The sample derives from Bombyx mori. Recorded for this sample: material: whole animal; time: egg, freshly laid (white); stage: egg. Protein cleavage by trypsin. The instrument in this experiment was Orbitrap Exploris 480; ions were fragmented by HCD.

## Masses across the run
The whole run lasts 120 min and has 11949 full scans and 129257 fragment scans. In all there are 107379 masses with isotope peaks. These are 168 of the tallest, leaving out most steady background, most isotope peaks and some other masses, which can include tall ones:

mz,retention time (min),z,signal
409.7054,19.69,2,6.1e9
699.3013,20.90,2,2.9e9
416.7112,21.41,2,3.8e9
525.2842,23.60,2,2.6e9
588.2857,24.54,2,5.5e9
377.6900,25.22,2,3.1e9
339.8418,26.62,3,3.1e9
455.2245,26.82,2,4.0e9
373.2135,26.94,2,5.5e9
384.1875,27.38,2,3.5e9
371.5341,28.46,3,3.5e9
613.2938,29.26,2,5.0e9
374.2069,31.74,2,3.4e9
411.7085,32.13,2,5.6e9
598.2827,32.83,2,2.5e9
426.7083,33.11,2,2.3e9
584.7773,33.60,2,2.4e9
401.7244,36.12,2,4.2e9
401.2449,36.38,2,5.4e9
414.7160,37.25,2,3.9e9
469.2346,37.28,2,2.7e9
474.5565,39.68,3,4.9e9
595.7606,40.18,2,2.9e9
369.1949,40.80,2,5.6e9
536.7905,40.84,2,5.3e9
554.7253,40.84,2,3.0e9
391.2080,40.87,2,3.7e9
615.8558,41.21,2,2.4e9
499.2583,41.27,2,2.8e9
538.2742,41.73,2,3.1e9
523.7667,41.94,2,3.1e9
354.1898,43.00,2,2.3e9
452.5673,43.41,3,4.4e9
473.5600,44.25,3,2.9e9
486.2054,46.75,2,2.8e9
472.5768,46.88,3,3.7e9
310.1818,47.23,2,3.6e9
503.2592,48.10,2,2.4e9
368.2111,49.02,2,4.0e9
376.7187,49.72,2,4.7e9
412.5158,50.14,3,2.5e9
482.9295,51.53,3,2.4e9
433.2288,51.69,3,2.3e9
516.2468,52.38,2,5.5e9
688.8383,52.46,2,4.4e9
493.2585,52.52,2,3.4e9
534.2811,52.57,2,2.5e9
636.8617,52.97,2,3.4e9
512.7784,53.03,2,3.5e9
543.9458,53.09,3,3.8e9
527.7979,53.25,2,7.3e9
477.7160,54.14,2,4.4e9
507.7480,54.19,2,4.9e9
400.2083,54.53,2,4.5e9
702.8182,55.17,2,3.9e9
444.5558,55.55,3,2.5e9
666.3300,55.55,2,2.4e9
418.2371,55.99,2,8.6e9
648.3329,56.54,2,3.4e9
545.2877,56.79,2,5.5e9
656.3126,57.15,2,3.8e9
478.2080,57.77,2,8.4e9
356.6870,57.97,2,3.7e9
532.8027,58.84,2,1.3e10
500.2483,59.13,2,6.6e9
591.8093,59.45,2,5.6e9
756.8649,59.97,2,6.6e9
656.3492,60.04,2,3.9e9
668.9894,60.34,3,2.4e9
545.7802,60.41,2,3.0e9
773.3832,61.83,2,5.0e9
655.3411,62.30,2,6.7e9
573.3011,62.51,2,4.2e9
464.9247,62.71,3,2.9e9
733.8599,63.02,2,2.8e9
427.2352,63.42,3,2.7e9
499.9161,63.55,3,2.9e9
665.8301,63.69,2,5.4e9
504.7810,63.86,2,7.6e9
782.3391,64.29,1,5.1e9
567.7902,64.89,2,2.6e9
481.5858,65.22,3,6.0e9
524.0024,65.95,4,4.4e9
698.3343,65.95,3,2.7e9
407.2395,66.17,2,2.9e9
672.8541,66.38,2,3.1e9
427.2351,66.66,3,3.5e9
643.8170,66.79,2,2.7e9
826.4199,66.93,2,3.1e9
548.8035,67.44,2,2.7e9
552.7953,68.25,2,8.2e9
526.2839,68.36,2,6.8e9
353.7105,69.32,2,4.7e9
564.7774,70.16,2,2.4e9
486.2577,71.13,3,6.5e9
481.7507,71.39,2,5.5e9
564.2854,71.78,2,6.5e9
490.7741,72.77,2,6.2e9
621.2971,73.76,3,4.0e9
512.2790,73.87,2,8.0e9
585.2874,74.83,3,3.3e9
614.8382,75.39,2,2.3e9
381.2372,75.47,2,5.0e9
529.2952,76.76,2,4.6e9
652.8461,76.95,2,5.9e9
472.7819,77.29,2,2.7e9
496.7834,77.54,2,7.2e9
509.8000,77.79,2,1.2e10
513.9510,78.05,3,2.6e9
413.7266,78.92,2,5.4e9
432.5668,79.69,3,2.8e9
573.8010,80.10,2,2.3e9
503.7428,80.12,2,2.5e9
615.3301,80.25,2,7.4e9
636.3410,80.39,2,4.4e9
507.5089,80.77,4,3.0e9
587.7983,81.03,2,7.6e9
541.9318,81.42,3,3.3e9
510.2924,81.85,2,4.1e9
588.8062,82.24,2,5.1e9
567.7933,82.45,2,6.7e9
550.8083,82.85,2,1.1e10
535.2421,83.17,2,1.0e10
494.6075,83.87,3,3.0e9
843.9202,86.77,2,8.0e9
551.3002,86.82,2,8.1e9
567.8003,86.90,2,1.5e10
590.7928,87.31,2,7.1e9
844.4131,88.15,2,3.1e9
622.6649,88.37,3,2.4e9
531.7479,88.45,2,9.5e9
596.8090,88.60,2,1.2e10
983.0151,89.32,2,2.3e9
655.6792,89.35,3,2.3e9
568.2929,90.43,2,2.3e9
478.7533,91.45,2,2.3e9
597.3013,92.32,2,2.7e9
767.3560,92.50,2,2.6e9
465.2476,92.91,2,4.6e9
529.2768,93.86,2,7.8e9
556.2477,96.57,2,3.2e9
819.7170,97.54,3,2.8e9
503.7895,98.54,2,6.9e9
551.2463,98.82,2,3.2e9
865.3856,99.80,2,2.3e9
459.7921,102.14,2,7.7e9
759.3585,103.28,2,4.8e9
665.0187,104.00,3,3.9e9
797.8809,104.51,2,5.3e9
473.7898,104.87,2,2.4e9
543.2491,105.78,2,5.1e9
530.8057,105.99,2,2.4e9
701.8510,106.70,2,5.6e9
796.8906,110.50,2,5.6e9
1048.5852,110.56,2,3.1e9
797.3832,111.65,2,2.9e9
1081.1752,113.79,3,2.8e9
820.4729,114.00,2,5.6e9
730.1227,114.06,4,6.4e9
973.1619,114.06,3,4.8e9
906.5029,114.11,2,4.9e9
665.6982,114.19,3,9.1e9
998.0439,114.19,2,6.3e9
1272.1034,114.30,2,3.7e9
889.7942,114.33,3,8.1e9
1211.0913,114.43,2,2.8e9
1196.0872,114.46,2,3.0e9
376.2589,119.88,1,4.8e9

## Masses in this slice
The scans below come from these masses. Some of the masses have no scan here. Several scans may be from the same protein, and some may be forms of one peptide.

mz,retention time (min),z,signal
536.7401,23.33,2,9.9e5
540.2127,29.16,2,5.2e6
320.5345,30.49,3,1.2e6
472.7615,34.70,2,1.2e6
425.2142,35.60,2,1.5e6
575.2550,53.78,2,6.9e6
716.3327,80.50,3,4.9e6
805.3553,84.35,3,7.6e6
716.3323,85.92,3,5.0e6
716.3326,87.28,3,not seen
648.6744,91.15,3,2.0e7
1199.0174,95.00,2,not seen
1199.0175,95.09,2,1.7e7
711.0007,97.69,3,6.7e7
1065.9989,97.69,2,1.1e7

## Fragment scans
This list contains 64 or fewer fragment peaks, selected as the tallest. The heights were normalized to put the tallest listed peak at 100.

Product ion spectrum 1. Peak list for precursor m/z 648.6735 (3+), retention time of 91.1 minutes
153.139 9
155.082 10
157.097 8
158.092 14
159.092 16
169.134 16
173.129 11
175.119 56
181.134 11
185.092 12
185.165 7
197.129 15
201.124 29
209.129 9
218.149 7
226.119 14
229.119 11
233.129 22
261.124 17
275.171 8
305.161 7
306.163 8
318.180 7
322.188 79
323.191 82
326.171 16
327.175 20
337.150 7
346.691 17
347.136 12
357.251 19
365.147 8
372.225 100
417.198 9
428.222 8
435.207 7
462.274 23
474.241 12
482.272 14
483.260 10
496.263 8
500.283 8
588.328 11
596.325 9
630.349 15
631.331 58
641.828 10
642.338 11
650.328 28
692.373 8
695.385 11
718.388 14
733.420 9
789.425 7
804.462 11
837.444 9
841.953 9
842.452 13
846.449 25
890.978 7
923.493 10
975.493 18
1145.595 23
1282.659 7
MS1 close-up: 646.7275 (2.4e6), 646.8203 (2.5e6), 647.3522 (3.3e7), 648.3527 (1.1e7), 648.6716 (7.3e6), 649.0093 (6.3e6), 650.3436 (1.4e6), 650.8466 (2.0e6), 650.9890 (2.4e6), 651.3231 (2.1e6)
Assignment: unknown

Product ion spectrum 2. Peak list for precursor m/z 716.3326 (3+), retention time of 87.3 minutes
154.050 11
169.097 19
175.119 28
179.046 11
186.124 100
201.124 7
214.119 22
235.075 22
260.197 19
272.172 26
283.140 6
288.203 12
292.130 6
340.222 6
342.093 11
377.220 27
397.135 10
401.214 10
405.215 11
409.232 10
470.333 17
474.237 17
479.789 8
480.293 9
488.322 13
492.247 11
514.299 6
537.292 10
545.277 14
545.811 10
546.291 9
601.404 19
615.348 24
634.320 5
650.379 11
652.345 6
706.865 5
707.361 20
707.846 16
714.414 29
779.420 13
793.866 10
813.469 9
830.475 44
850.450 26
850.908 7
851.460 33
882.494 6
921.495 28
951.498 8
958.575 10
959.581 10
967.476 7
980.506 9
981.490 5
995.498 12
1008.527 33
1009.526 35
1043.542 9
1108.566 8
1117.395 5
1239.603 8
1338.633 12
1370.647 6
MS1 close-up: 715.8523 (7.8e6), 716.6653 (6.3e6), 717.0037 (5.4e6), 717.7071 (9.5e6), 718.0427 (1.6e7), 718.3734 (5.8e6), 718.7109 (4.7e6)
Assignment: NVSM[+15.9949]LSEMMQEHDEPILK [very likely]; else NVSMLSEM[+15.9949]MQEHDEPILK [long shot]
Matched peaks, taking the likeliest candidate:
  186.124 a2
  851.460 y7
  214.119 b2
  260.197 y2
  470.333 y4
  793.866 y13++
  980.506 y8
  1239.603 y10
  1108.566 y9
  1370.647 y11
  283.140 b3-H2O

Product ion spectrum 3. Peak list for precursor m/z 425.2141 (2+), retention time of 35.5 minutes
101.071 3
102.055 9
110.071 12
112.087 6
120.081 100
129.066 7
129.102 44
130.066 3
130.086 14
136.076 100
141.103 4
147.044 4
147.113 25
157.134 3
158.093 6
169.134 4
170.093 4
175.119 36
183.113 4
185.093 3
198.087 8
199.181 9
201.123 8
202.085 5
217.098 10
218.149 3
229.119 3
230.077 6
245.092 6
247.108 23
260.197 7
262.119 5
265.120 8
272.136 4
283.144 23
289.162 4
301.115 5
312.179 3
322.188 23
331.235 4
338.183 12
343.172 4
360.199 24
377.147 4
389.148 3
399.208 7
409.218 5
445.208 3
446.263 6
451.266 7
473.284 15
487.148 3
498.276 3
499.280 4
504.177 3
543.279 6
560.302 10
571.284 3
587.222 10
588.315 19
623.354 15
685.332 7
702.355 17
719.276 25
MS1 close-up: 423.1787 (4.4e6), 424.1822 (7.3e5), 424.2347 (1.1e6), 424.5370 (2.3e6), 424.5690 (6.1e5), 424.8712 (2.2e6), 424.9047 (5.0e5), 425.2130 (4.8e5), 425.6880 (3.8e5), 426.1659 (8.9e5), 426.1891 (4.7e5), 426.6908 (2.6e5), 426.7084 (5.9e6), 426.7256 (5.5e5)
Assignment: FNDIANR [near certain]
Matched peaks:
  120.081 immonium F
  175.119 y1
  360.199 y3
  588.315 y5
  702.355 y6
  473.284 y4
  685.332 y6-NH3
  245.092 b2-NH3
  112.087 immonium R-NH3
  158.093 y1-NH3
  262.119 b2
  272.136 y2-NH3
  343.172 y3-NH3
  377.147 b3
  289.162 y2
  571.284 y5-NH3

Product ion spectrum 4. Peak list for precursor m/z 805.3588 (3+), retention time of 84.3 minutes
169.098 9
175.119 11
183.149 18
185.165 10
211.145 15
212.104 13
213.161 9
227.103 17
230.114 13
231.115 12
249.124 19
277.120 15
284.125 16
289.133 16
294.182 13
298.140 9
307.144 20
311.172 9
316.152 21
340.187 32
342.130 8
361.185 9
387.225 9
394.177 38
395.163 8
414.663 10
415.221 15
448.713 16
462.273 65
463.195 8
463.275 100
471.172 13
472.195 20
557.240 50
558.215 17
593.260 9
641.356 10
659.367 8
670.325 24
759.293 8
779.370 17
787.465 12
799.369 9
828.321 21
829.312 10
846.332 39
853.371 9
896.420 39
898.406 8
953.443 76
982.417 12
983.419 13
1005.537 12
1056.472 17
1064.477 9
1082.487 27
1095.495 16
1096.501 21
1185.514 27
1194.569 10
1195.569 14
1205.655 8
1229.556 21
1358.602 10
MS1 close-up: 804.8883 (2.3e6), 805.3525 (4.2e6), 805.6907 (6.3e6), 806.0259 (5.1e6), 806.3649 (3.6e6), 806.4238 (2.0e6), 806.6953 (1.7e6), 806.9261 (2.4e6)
Assignment: C[+57.0215]KPDEESPLEFEGPEIYSC[+57.0215]K [near certain]
Matched peaks:
  953.443 y8
  557.240 y4
  846.332 b7
  896.420 y7
  394.177 y3
  340.187 internal-PLE
  1185.514 b10
  1082.487 y9
  670.325 y5
  828.321 b7-H2O
  1229.556 y10
  472.195 b8++
  307.144 y2
  249.124 internal-EF-CO
  183.149 internal-PL-CO
  227.103 internal-PE
  1056.472 b9
  289.133 b2
  284.125 internal-EGP
  448.713 y7++
  211.145 internal-PL
  277.120 internal-EF
  471.172 internal-PDEE
  829.312 b7-NH3
  1358.602 y11
  414.663 b7-H2O++
  799.369 y6
  1064.477 y9-H2O
  593.260 b10++
  463.195 b8-H2O++
  342.130 internal-PDE
  759.293 b6
Apparently also in the isolation window: VTDVVLETEFDGER [z=2] - y1 175.119, b3 316.152, y3 361.185, b4 415.221, y7 853.371, y8 982.417, y9 1095.495, y10 1194.569

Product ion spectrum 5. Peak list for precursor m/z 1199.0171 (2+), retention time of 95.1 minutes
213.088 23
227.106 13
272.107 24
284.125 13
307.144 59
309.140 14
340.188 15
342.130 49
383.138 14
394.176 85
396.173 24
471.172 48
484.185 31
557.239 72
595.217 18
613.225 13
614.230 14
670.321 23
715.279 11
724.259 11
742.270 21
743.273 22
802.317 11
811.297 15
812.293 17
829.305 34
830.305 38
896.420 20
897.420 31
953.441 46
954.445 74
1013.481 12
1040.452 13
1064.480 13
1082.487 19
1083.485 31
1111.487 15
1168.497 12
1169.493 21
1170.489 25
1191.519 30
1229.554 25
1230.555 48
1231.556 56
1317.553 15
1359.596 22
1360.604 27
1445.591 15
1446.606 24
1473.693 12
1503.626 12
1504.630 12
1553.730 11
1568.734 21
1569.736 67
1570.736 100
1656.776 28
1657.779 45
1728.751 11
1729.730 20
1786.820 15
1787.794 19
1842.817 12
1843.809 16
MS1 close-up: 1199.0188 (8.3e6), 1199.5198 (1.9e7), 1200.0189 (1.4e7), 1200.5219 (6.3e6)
Against scan 4, this peptide measures about 17.03 Da lighter. The peaks in common include scan 4's y2, y3, y4, y5, y7, y8, y9 and y10. Shifted by that mass: scan 4's b6 to 742.270, b7 to 829.305.
Assignment: C[+39.9949]KPDEESPLEFEGPEIYSC[+57.0215]K [likely]
Matched peaks:
  394.176 y3
  557.239 y4
  307.144 y2
  342.130 internal-PDE
  471.172 internal-PDEE
  953.441 y8
  829.305 b7
  484.185 b4
  1229.554 y10
  272.107 b2
  670.321 y5
  742.270 b6
  1568.734 y13
  896.420 y7
  1082.487 y9
  595.217 b5-H2O
  811.297 b7-H2O
  340.188 internal-PLE
  1064.480 y9-H2O
  613.225 b5
  284.125 internal-EGP
  724.259 b6-H2O

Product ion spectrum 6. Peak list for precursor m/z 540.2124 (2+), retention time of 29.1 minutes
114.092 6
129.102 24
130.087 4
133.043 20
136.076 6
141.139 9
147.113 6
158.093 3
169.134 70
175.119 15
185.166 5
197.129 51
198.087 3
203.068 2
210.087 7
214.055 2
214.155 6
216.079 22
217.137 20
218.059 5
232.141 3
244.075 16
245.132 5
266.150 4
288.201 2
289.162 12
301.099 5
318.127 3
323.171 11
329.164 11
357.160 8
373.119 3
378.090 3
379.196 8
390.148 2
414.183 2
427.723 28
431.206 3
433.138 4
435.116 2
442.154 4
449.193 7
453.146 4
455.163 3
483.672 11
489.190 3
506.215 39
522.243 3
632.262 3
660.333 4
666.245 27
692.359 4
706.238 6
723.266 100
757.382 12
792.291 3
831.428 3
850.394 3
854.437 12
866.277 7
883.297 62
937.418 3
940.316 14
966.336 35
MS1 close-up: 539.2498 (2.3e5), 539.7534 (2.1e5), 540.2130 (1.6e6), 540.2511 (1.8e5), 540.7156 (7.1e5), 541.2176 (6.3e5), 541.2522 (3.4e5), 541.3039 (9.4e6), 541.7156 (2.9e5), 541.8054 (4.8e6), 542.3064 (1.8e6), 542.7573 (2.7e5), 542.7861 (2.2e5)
Assignment: no peptide assigned

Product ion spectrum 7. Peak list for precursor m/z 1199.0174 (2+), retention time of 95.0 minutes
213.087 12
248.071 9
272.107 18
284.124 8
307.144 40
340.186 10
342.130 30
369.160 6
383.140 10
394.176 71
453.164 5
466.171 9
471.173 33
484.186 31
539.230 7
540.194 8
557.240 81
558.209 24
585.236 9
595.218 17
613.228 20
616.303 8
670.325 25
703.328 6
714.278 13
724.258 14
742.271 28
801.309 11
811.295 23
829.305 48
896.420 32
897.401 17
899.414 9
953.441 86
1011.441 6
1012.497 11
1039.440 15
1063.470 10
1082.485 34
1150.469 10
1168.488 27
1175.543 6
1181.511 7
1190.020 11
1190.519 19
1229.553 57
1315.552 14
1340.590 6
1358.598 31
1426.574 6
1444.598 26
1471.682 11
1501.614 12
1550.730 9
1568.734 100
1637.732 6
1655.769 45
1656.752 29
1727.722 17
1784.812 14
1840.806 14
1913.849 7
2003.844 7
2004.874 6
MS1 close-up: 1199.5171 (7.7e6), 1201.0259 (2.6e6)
Compared with scan 4, the neutral mass is about 17.03 Da lighter. The peaks in common include scan 4's y3, y4, y5, y7, y8, y9, y10 and y11. Shifted by that mass: that scan's b2 to 272.107, b6 to 742.271, b7 to 829.305, b9 to 1039.440, b10 to 1168.488.
Assignment: C[+39.9949]KPDEESPLEFEGPEIYSC[+57.0215]K [likely]
Matched peaks:
  1568.734 y13
  953.441 y8
  557.240 y4
  394.176 y3
  1229.553 y10
  829.305 b7
  1655.769 y14
  307.144 y2
  1082.485 y9
  471.173 internal-PDEE
  896.420 y7
  484.186 b4
  1358.598 y11
  342.130 internal-PDE
  742.271 b6
  1168.488 b10
  1444.598 b12
  670.325 y5
  558.209 internal-PDEES
  811.295 b7-H2O
  613.228 b5
  1190.519 precursor-H2O++ isotope
  272.107 b2
  1727.722 b15
  595.218 b5-H2O
  1039.440 b9
  1840.806 b16
  1784.812 y15
  1315.552 b11
  724.258 b6-H2O
  714.278 a6
  1501.614 b13
  213.087 internal-PD
  1190.020 precursor-H2O++
  1471.682 y12
  801.309 a7
  340.186 internal-PLE
  1150.469 b10-H2O
  1063.470 y18++
  248.071 internal-SC[+57.0215]
  1550.730 y13-H2O
  585.236 a5
  284.124 internal-EGP
  616.303 internal-PLEFE
  539.230 y4-H2O
  1913.849 y16
  1340.590 y11-H2O
  1426.574 b12-H2O
  369.160 b3
  1011.441 a9

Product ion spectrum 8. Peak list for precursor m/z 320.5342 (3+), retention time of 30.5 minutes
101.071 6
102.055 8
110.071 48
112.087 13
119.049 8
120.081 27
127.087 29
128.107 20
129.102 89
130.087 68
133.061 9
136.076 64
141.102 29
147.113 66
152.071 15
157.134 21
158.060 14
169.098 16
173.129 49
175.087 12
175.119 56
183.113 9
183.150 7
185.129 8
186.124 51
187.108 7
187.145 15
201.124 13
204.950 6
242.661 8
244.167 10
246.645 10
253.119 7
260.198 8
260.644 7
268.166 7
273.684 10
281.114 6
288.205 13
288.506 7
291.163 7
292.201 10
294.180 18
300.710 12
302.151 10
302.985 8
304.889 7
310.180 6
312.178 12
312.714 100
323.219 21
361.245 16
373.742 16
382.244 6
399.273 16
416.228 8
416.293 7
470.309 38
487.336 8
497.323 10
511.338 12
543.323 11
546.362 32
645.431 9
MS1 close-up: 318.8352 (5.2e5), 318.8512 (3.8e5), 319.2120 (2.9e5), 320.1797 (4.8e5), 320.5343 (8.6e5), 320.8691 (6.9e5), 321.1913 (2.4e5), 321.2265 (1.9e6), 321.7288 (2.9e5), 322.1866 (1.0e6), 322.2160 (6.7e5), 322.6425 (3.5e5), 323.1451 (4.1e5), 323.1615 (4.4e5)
Assignment: NVTVK[+57.0215]TIK [very likely]
Matched peaks:
  129.102 y1-H2O
  130.087 y1-NH3
  147.113 y1
  186.124 a2
  546.362 y4
  323.219 y5++
  361.245 y3
  373.742 y6++
  273.684 y4++
  645.431 y5
  260.198 y2

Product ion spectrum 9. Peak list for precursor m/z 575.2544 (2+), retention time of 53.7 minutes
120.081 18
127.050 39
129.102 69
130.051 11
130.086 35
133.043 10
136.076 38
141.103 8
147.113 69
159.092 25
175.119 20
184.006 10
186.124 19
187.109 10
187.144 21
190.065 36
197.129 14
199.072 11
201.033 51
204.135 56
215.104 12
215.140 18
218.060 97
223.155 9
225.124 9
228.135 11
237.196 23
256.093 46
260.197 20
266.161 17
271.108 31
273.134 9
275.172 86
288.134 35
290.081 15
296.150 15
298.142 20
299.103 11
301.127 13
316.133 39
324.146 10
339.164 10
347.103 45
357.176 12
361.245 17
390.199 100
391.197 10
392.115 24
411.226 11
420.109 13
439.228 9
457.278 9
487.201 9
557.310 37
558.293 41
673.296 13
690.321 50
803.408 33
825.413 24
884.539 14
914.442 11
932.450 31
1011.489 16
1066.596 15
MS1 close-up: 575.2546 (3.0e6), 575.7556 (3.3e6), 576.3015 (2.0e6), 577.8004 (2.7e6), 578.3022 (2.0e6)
Assignment: GC[+57.0215]EINWN[+0.9840]AGK [near certain]
Matched peaks:
  390.199 y4
  218.060 b2
  275.172 y3
  147.113 y1
  129.102 y1-H2O
  204.135 y2
  690.321 y6
  347.103 b3
  190.065 a2
  130.086 y1-NH3
  803.408 y7
  932.450 y8
  159.092 immonium W
  186.124 y2-H2O
  290.081 internal-C[+57.0215]E
  673.296 y6-NH3
  357.176 internal-EIN
  914.442 y8-H2O
  228.135 internal-IN
  133.043 immonium C(cam)
  339.164 internal-EIN-H2O
  187.109 y2-NH3

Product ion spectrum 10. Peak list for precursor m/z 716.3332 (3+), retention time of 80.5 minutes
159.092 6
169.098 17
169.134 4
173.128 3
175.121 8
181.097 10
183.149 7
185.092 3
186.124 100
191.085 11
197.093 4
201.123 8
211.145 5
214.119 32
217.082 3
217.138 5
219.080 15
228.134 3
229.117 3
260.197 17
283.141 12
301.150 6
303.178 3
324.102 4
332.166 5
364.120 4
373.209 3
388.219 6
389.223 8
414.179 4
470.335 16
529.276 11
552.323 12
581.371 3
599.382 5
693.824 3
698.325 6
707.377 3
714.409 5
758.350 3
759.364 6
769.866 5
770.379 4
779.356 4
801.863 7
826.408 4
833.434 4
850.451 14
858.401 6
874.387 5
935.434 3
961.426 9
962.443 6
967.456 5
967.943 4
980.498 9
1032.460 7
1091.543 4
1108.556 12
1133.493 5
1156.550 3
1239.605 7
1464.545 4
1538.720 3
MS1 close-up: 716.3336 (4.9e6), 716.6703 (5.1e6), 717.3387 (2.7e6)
Same precursor as scan 2, but 7 min earlier. A modification may sit on another residue here, which would move the fragments between the two sites. Shared peaks include that scan's b2, y2, y4, y8, y9 and y10.
Assignment: NVSMLSEM[+15.9949]MQEHDEPILK [very likely]; else NVSMLSEMM[+15.9949]QEHDEPILK [long shot]
Matched peaks, taking the likeliest candidate:
  186.124 a2
  214.119 b2
  260.197 y2
  470.335 y4
  219.080 internal-SM
  283.141 b3-H2O
  1108.556 y9
  191.085 internal-SM-CO
  980.498 y8
  201.123 internal-LS
  1239.605 y10
  801.863 y13++
  183.149 internal-PI-CO
  858.401 y14++
  301.150 b3
  769.866 y13-CH4SO++
  967.456 y16++
  211.145 internal-PI
  714.409 y6
  599.382 y5
  332.166 internal-SML
  197.093 b2-NH3
  826.408 y14-CH4SO++
  1091.543 y9-NH3
  414.179 b4-H2O
  364.120 internal-SEM[+15.9949]
  758.350 y12++
  581.371 y5-H2O
  173.128 internal-LS-CO
  1538.720 y13-CH4SO
  217.082 internal-SE
  693.824 y11++

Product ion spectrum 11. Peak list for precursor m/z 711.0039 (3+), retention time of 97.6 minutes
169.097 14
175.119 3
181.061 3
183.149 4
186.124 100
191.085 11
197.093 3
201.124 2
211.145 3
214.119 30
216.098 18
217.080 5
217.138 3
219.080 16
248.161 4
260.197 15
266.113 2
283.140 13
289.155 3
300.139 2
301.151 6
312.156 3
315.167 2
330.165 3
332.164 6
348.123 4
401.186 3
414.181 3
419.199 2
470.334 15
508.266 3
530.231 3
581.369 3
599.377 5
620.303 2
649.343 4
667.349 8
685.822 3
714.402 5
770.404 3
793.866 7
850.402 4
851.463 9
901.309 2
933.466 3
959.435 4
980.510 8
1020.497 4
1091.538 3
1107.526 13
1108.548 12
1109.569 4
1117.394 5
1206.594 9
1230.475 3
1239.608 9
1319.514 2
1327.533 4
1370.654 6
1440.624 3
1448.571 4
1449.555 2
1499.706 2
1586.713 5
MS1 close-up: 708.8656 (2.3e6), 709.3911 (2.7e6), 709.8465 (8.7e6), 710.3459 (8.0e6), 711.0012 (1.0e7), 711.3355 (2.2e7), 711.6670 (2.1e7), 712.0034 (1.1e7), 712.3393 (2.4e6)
Relative to scan 2, the neutral mass is about 15.99 Da lighter. Shared peaks include scan 2's y2, y4, y7, y8, y9, y10, y11 and y13++.
Assignment: NVSMLSEMMQEHDEPILK [near certain]
Matched peaks:
  186.124 a2
  214.119 b2
  219.080 internal-SM
  260.197 y2
  470.334 y4
  283.140 b3-H2O
  1108.548 y9
  191.085 internal-SM-CO
  851.463 y7
  1239.608 y10
  980.510 y8
  793.866 y13++
  1370.654 y11
  332.164 internal-SML
  301.151 b3
  599.377 y5
  1586.713 y13
  217.080 internal-SE
  714.402 y6
  348.123 internal-SEM
  850.402 y14++
  959.435 y16++
  183.149 internal-PI-CO
  685.822 y11++
  414.181 b4-H2O
  1091.538 y9-NH3
  330.165 internal-LSE
  312.156 internal-LSE-H2O
  211.145 internal-PI
  197.093 b2-NH3
  581.369 y5-H2O
  620.303 y10++
  201.124 internal-LS
  1499.706 y12
  419.199 internal-SMLS

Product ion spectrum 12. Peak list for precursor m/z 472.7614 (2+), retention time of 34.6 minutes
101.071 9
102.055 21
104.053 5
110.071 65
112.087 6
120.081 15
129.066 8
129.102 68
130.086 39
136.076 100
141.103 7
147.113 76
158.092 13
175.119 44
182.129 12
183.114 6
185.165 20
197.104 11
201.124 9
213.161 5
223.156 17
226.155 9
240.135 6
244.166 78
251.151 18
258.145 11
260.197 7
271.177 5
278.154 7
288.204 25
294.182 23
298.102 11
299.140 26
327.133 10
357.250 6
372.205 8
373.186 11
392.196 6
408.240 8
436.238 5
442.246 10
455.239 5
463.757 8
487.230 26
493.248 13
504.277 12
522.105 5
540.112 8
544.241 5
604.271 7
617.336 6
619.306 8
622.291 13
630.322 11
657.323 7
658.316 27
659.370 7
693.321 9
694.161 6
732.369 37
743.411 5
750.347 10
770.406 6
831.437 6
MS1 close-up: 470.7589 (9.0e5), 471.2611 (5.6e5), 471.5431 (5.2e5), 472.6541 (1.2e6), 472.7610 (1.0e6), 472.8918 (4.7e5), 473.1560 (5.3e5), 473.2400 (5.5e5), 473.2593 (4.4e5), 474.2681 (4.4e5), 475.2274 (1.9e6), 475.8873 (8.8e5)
Assignment: EREELLR [likely]
Matched peaks:
  175.119 y1
  288.204 y2
  102.055 a1
  158.092 y1-NH3
  463.757 precursor-H2O++
  408.240 y6++
  659.370 y5
  657.323 b5
  112.087 immonium R-NH3
  770.406 b6
  271.177 y2-NH3
  544.241 b4

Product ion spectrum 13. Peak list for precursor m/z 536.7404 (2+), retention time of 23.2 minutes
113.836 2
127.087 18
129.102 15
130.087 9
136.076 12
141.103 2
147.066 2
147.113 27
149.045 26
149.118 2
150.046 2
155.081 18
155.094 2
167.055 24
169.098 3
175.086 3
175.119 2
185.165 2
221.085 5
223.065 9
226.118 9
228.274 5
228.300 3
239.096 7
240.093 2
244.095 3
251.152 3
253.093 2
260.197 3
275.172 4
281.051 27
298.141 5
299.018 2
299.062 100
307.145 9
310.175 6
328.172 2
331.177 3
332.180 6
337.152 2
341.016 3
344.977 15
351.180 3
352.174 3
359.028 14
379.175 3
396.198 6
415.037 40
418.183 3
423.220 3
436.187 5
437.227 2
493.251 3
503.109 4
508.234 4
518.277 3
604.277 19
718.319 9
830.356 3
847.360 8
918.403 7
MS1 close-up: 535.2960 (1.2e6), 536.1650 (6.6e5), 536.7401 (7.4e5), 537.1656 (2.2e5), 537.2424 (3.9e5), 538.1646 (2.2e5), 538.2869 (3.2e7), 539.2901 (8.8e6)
Assignment: GPAENPAEC[+57.0215]K [near certain]
Matched peaks:
  147.113 y1
  604.277 y5
  127.087 a2
  155.081 b2
  129.102 y1-H2O
  718.319 y6
  130.087 y1-NH3
  307.145 y2
  226.118 b3
  847.360 y7
  918.403 y8
  436.187 y3
  298.141 internal-PAE
  508.234 y9++
  418.183 y3-H2O
  337.152 b4-H2O

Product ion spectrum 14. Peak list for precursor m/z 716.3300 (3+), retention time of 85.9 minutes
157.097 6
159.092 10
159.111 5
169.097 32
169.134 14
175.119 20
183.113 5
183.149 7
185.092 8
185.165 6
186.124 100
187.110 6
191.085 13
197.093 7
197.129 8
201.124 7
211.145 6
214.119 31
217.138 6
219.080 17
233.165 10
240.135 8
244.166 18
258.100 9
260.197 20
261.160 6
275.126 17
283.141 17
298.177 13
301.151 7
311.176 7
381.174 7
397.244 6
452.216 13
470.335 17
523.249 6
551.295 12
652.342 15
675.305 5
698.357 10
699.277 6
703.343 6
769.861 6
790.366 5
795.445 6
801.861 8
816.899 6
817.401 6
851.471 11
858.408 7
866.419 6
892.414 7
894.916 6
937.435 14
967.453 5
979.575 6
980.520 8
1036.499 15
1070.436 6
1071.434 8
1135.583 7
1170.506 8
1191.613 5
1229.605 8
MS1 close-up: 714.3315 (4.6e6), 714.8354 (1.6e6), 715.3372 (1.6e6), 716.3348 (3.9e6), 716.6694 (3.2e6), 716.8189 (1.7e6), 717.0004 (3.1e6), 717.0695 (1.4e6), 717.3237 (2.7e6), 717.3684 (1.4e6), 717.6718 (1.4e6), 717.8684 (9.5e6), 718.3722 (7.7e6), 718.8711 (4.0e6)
Assignment: NVSMLSEMM[+15.9949]QEHDEPILK [toss-up]; else NVSMLSEM[+15.9949]MQEHDEPILK [toss-up]
Matched peaks, taking the likeliest candidate:
  186.124 a2
  214.119 b2
  260.197 y2
  283.141 b3-H2O
  470.335 y4
  851.471 y7
  801.861 y13++
  980.520 y8
  858.408 y14++
  301.151 b3
  197.093 b2-NH3
  769.861 y13-CH4SO++
  967.453 y16++

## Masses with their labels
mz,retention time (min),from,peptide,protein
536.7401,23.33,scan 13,GPAENPAEC[+57.0215]K,Nucleosome assembly protein (A0A8R2DN66)
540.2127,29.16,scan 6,no label,-
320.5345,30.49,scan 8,NVTVK[+57.0215]TIK,Nucleosome assembly protein (A0A8R2DN66)
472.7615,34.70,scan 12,EREELLR (uncertain),"Golgi SNAP receptor complex member 1 (A0A8R1WKJ6), if the peptide is right"
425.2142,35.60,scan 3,FNDIANR,Golgi SNAP receptor complex member 1 (A0A8R1WKJ6)
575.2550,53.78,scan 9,GC[+57.0215]EINWN[+0.9840]AGK,Nucleosome assembly protein (A0A8R2DN66)
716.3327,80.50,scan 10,NVSMLSEM[+15.9949]MQEHDEPILK (site uncertain),Nucleosome assembly protein (A0A8R2DN66)
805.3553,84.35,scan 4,C[+57.0215]KPDEESPLEFEGPEIYSC[+57.0215]K,Nucleosome assembly protein (A0A8R2DN66)
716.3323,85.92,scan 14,NVSMLSEMM[+15.9949]QEHDEPILK (site uncertain),Nucleosome assembly protein (A0A8R2DN66)
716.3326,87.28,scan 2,NVSM[+15.9949]LSEMMQEHDEPILK (site uncertain),Nucleosome assembly protein (A0A8R2DN66)
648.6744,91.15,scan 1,no label,-
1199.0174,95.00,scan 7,C[+39.9949]KPDEESPLEFEGPEIYSC[+57.0215]K (uncertain),"Nucleosome assembly protein (A0A8R2DN66), if the peptide is right"
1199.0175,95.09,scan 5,C[+39.9949]KPDEESPLEFEGPEIYSC[+57.0215]K (uncertain),"Nucleosome assembly protein (A0A8R2DN66), if the peptide is right"
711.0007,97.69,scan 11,NVSMLSEMMQEHDEPILK,Nucleosome assembly protein (A0A8R2DN66)
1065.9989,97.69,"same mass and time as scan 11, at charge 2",NVSMLSEMMQEHDEPILK,Nucleosome assembly protein (A0A8R2DN66)

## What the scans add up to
- Scans 2, 4, 8, 9, 10, 11, 13 and 14: 5 peptides of Nucleosome assembly protein (692892, A0A8R2DN66). These scans cover residues 239-256, 297-334 and 447-456 of its 458 residues. Scans 5 and 7 may belong here too.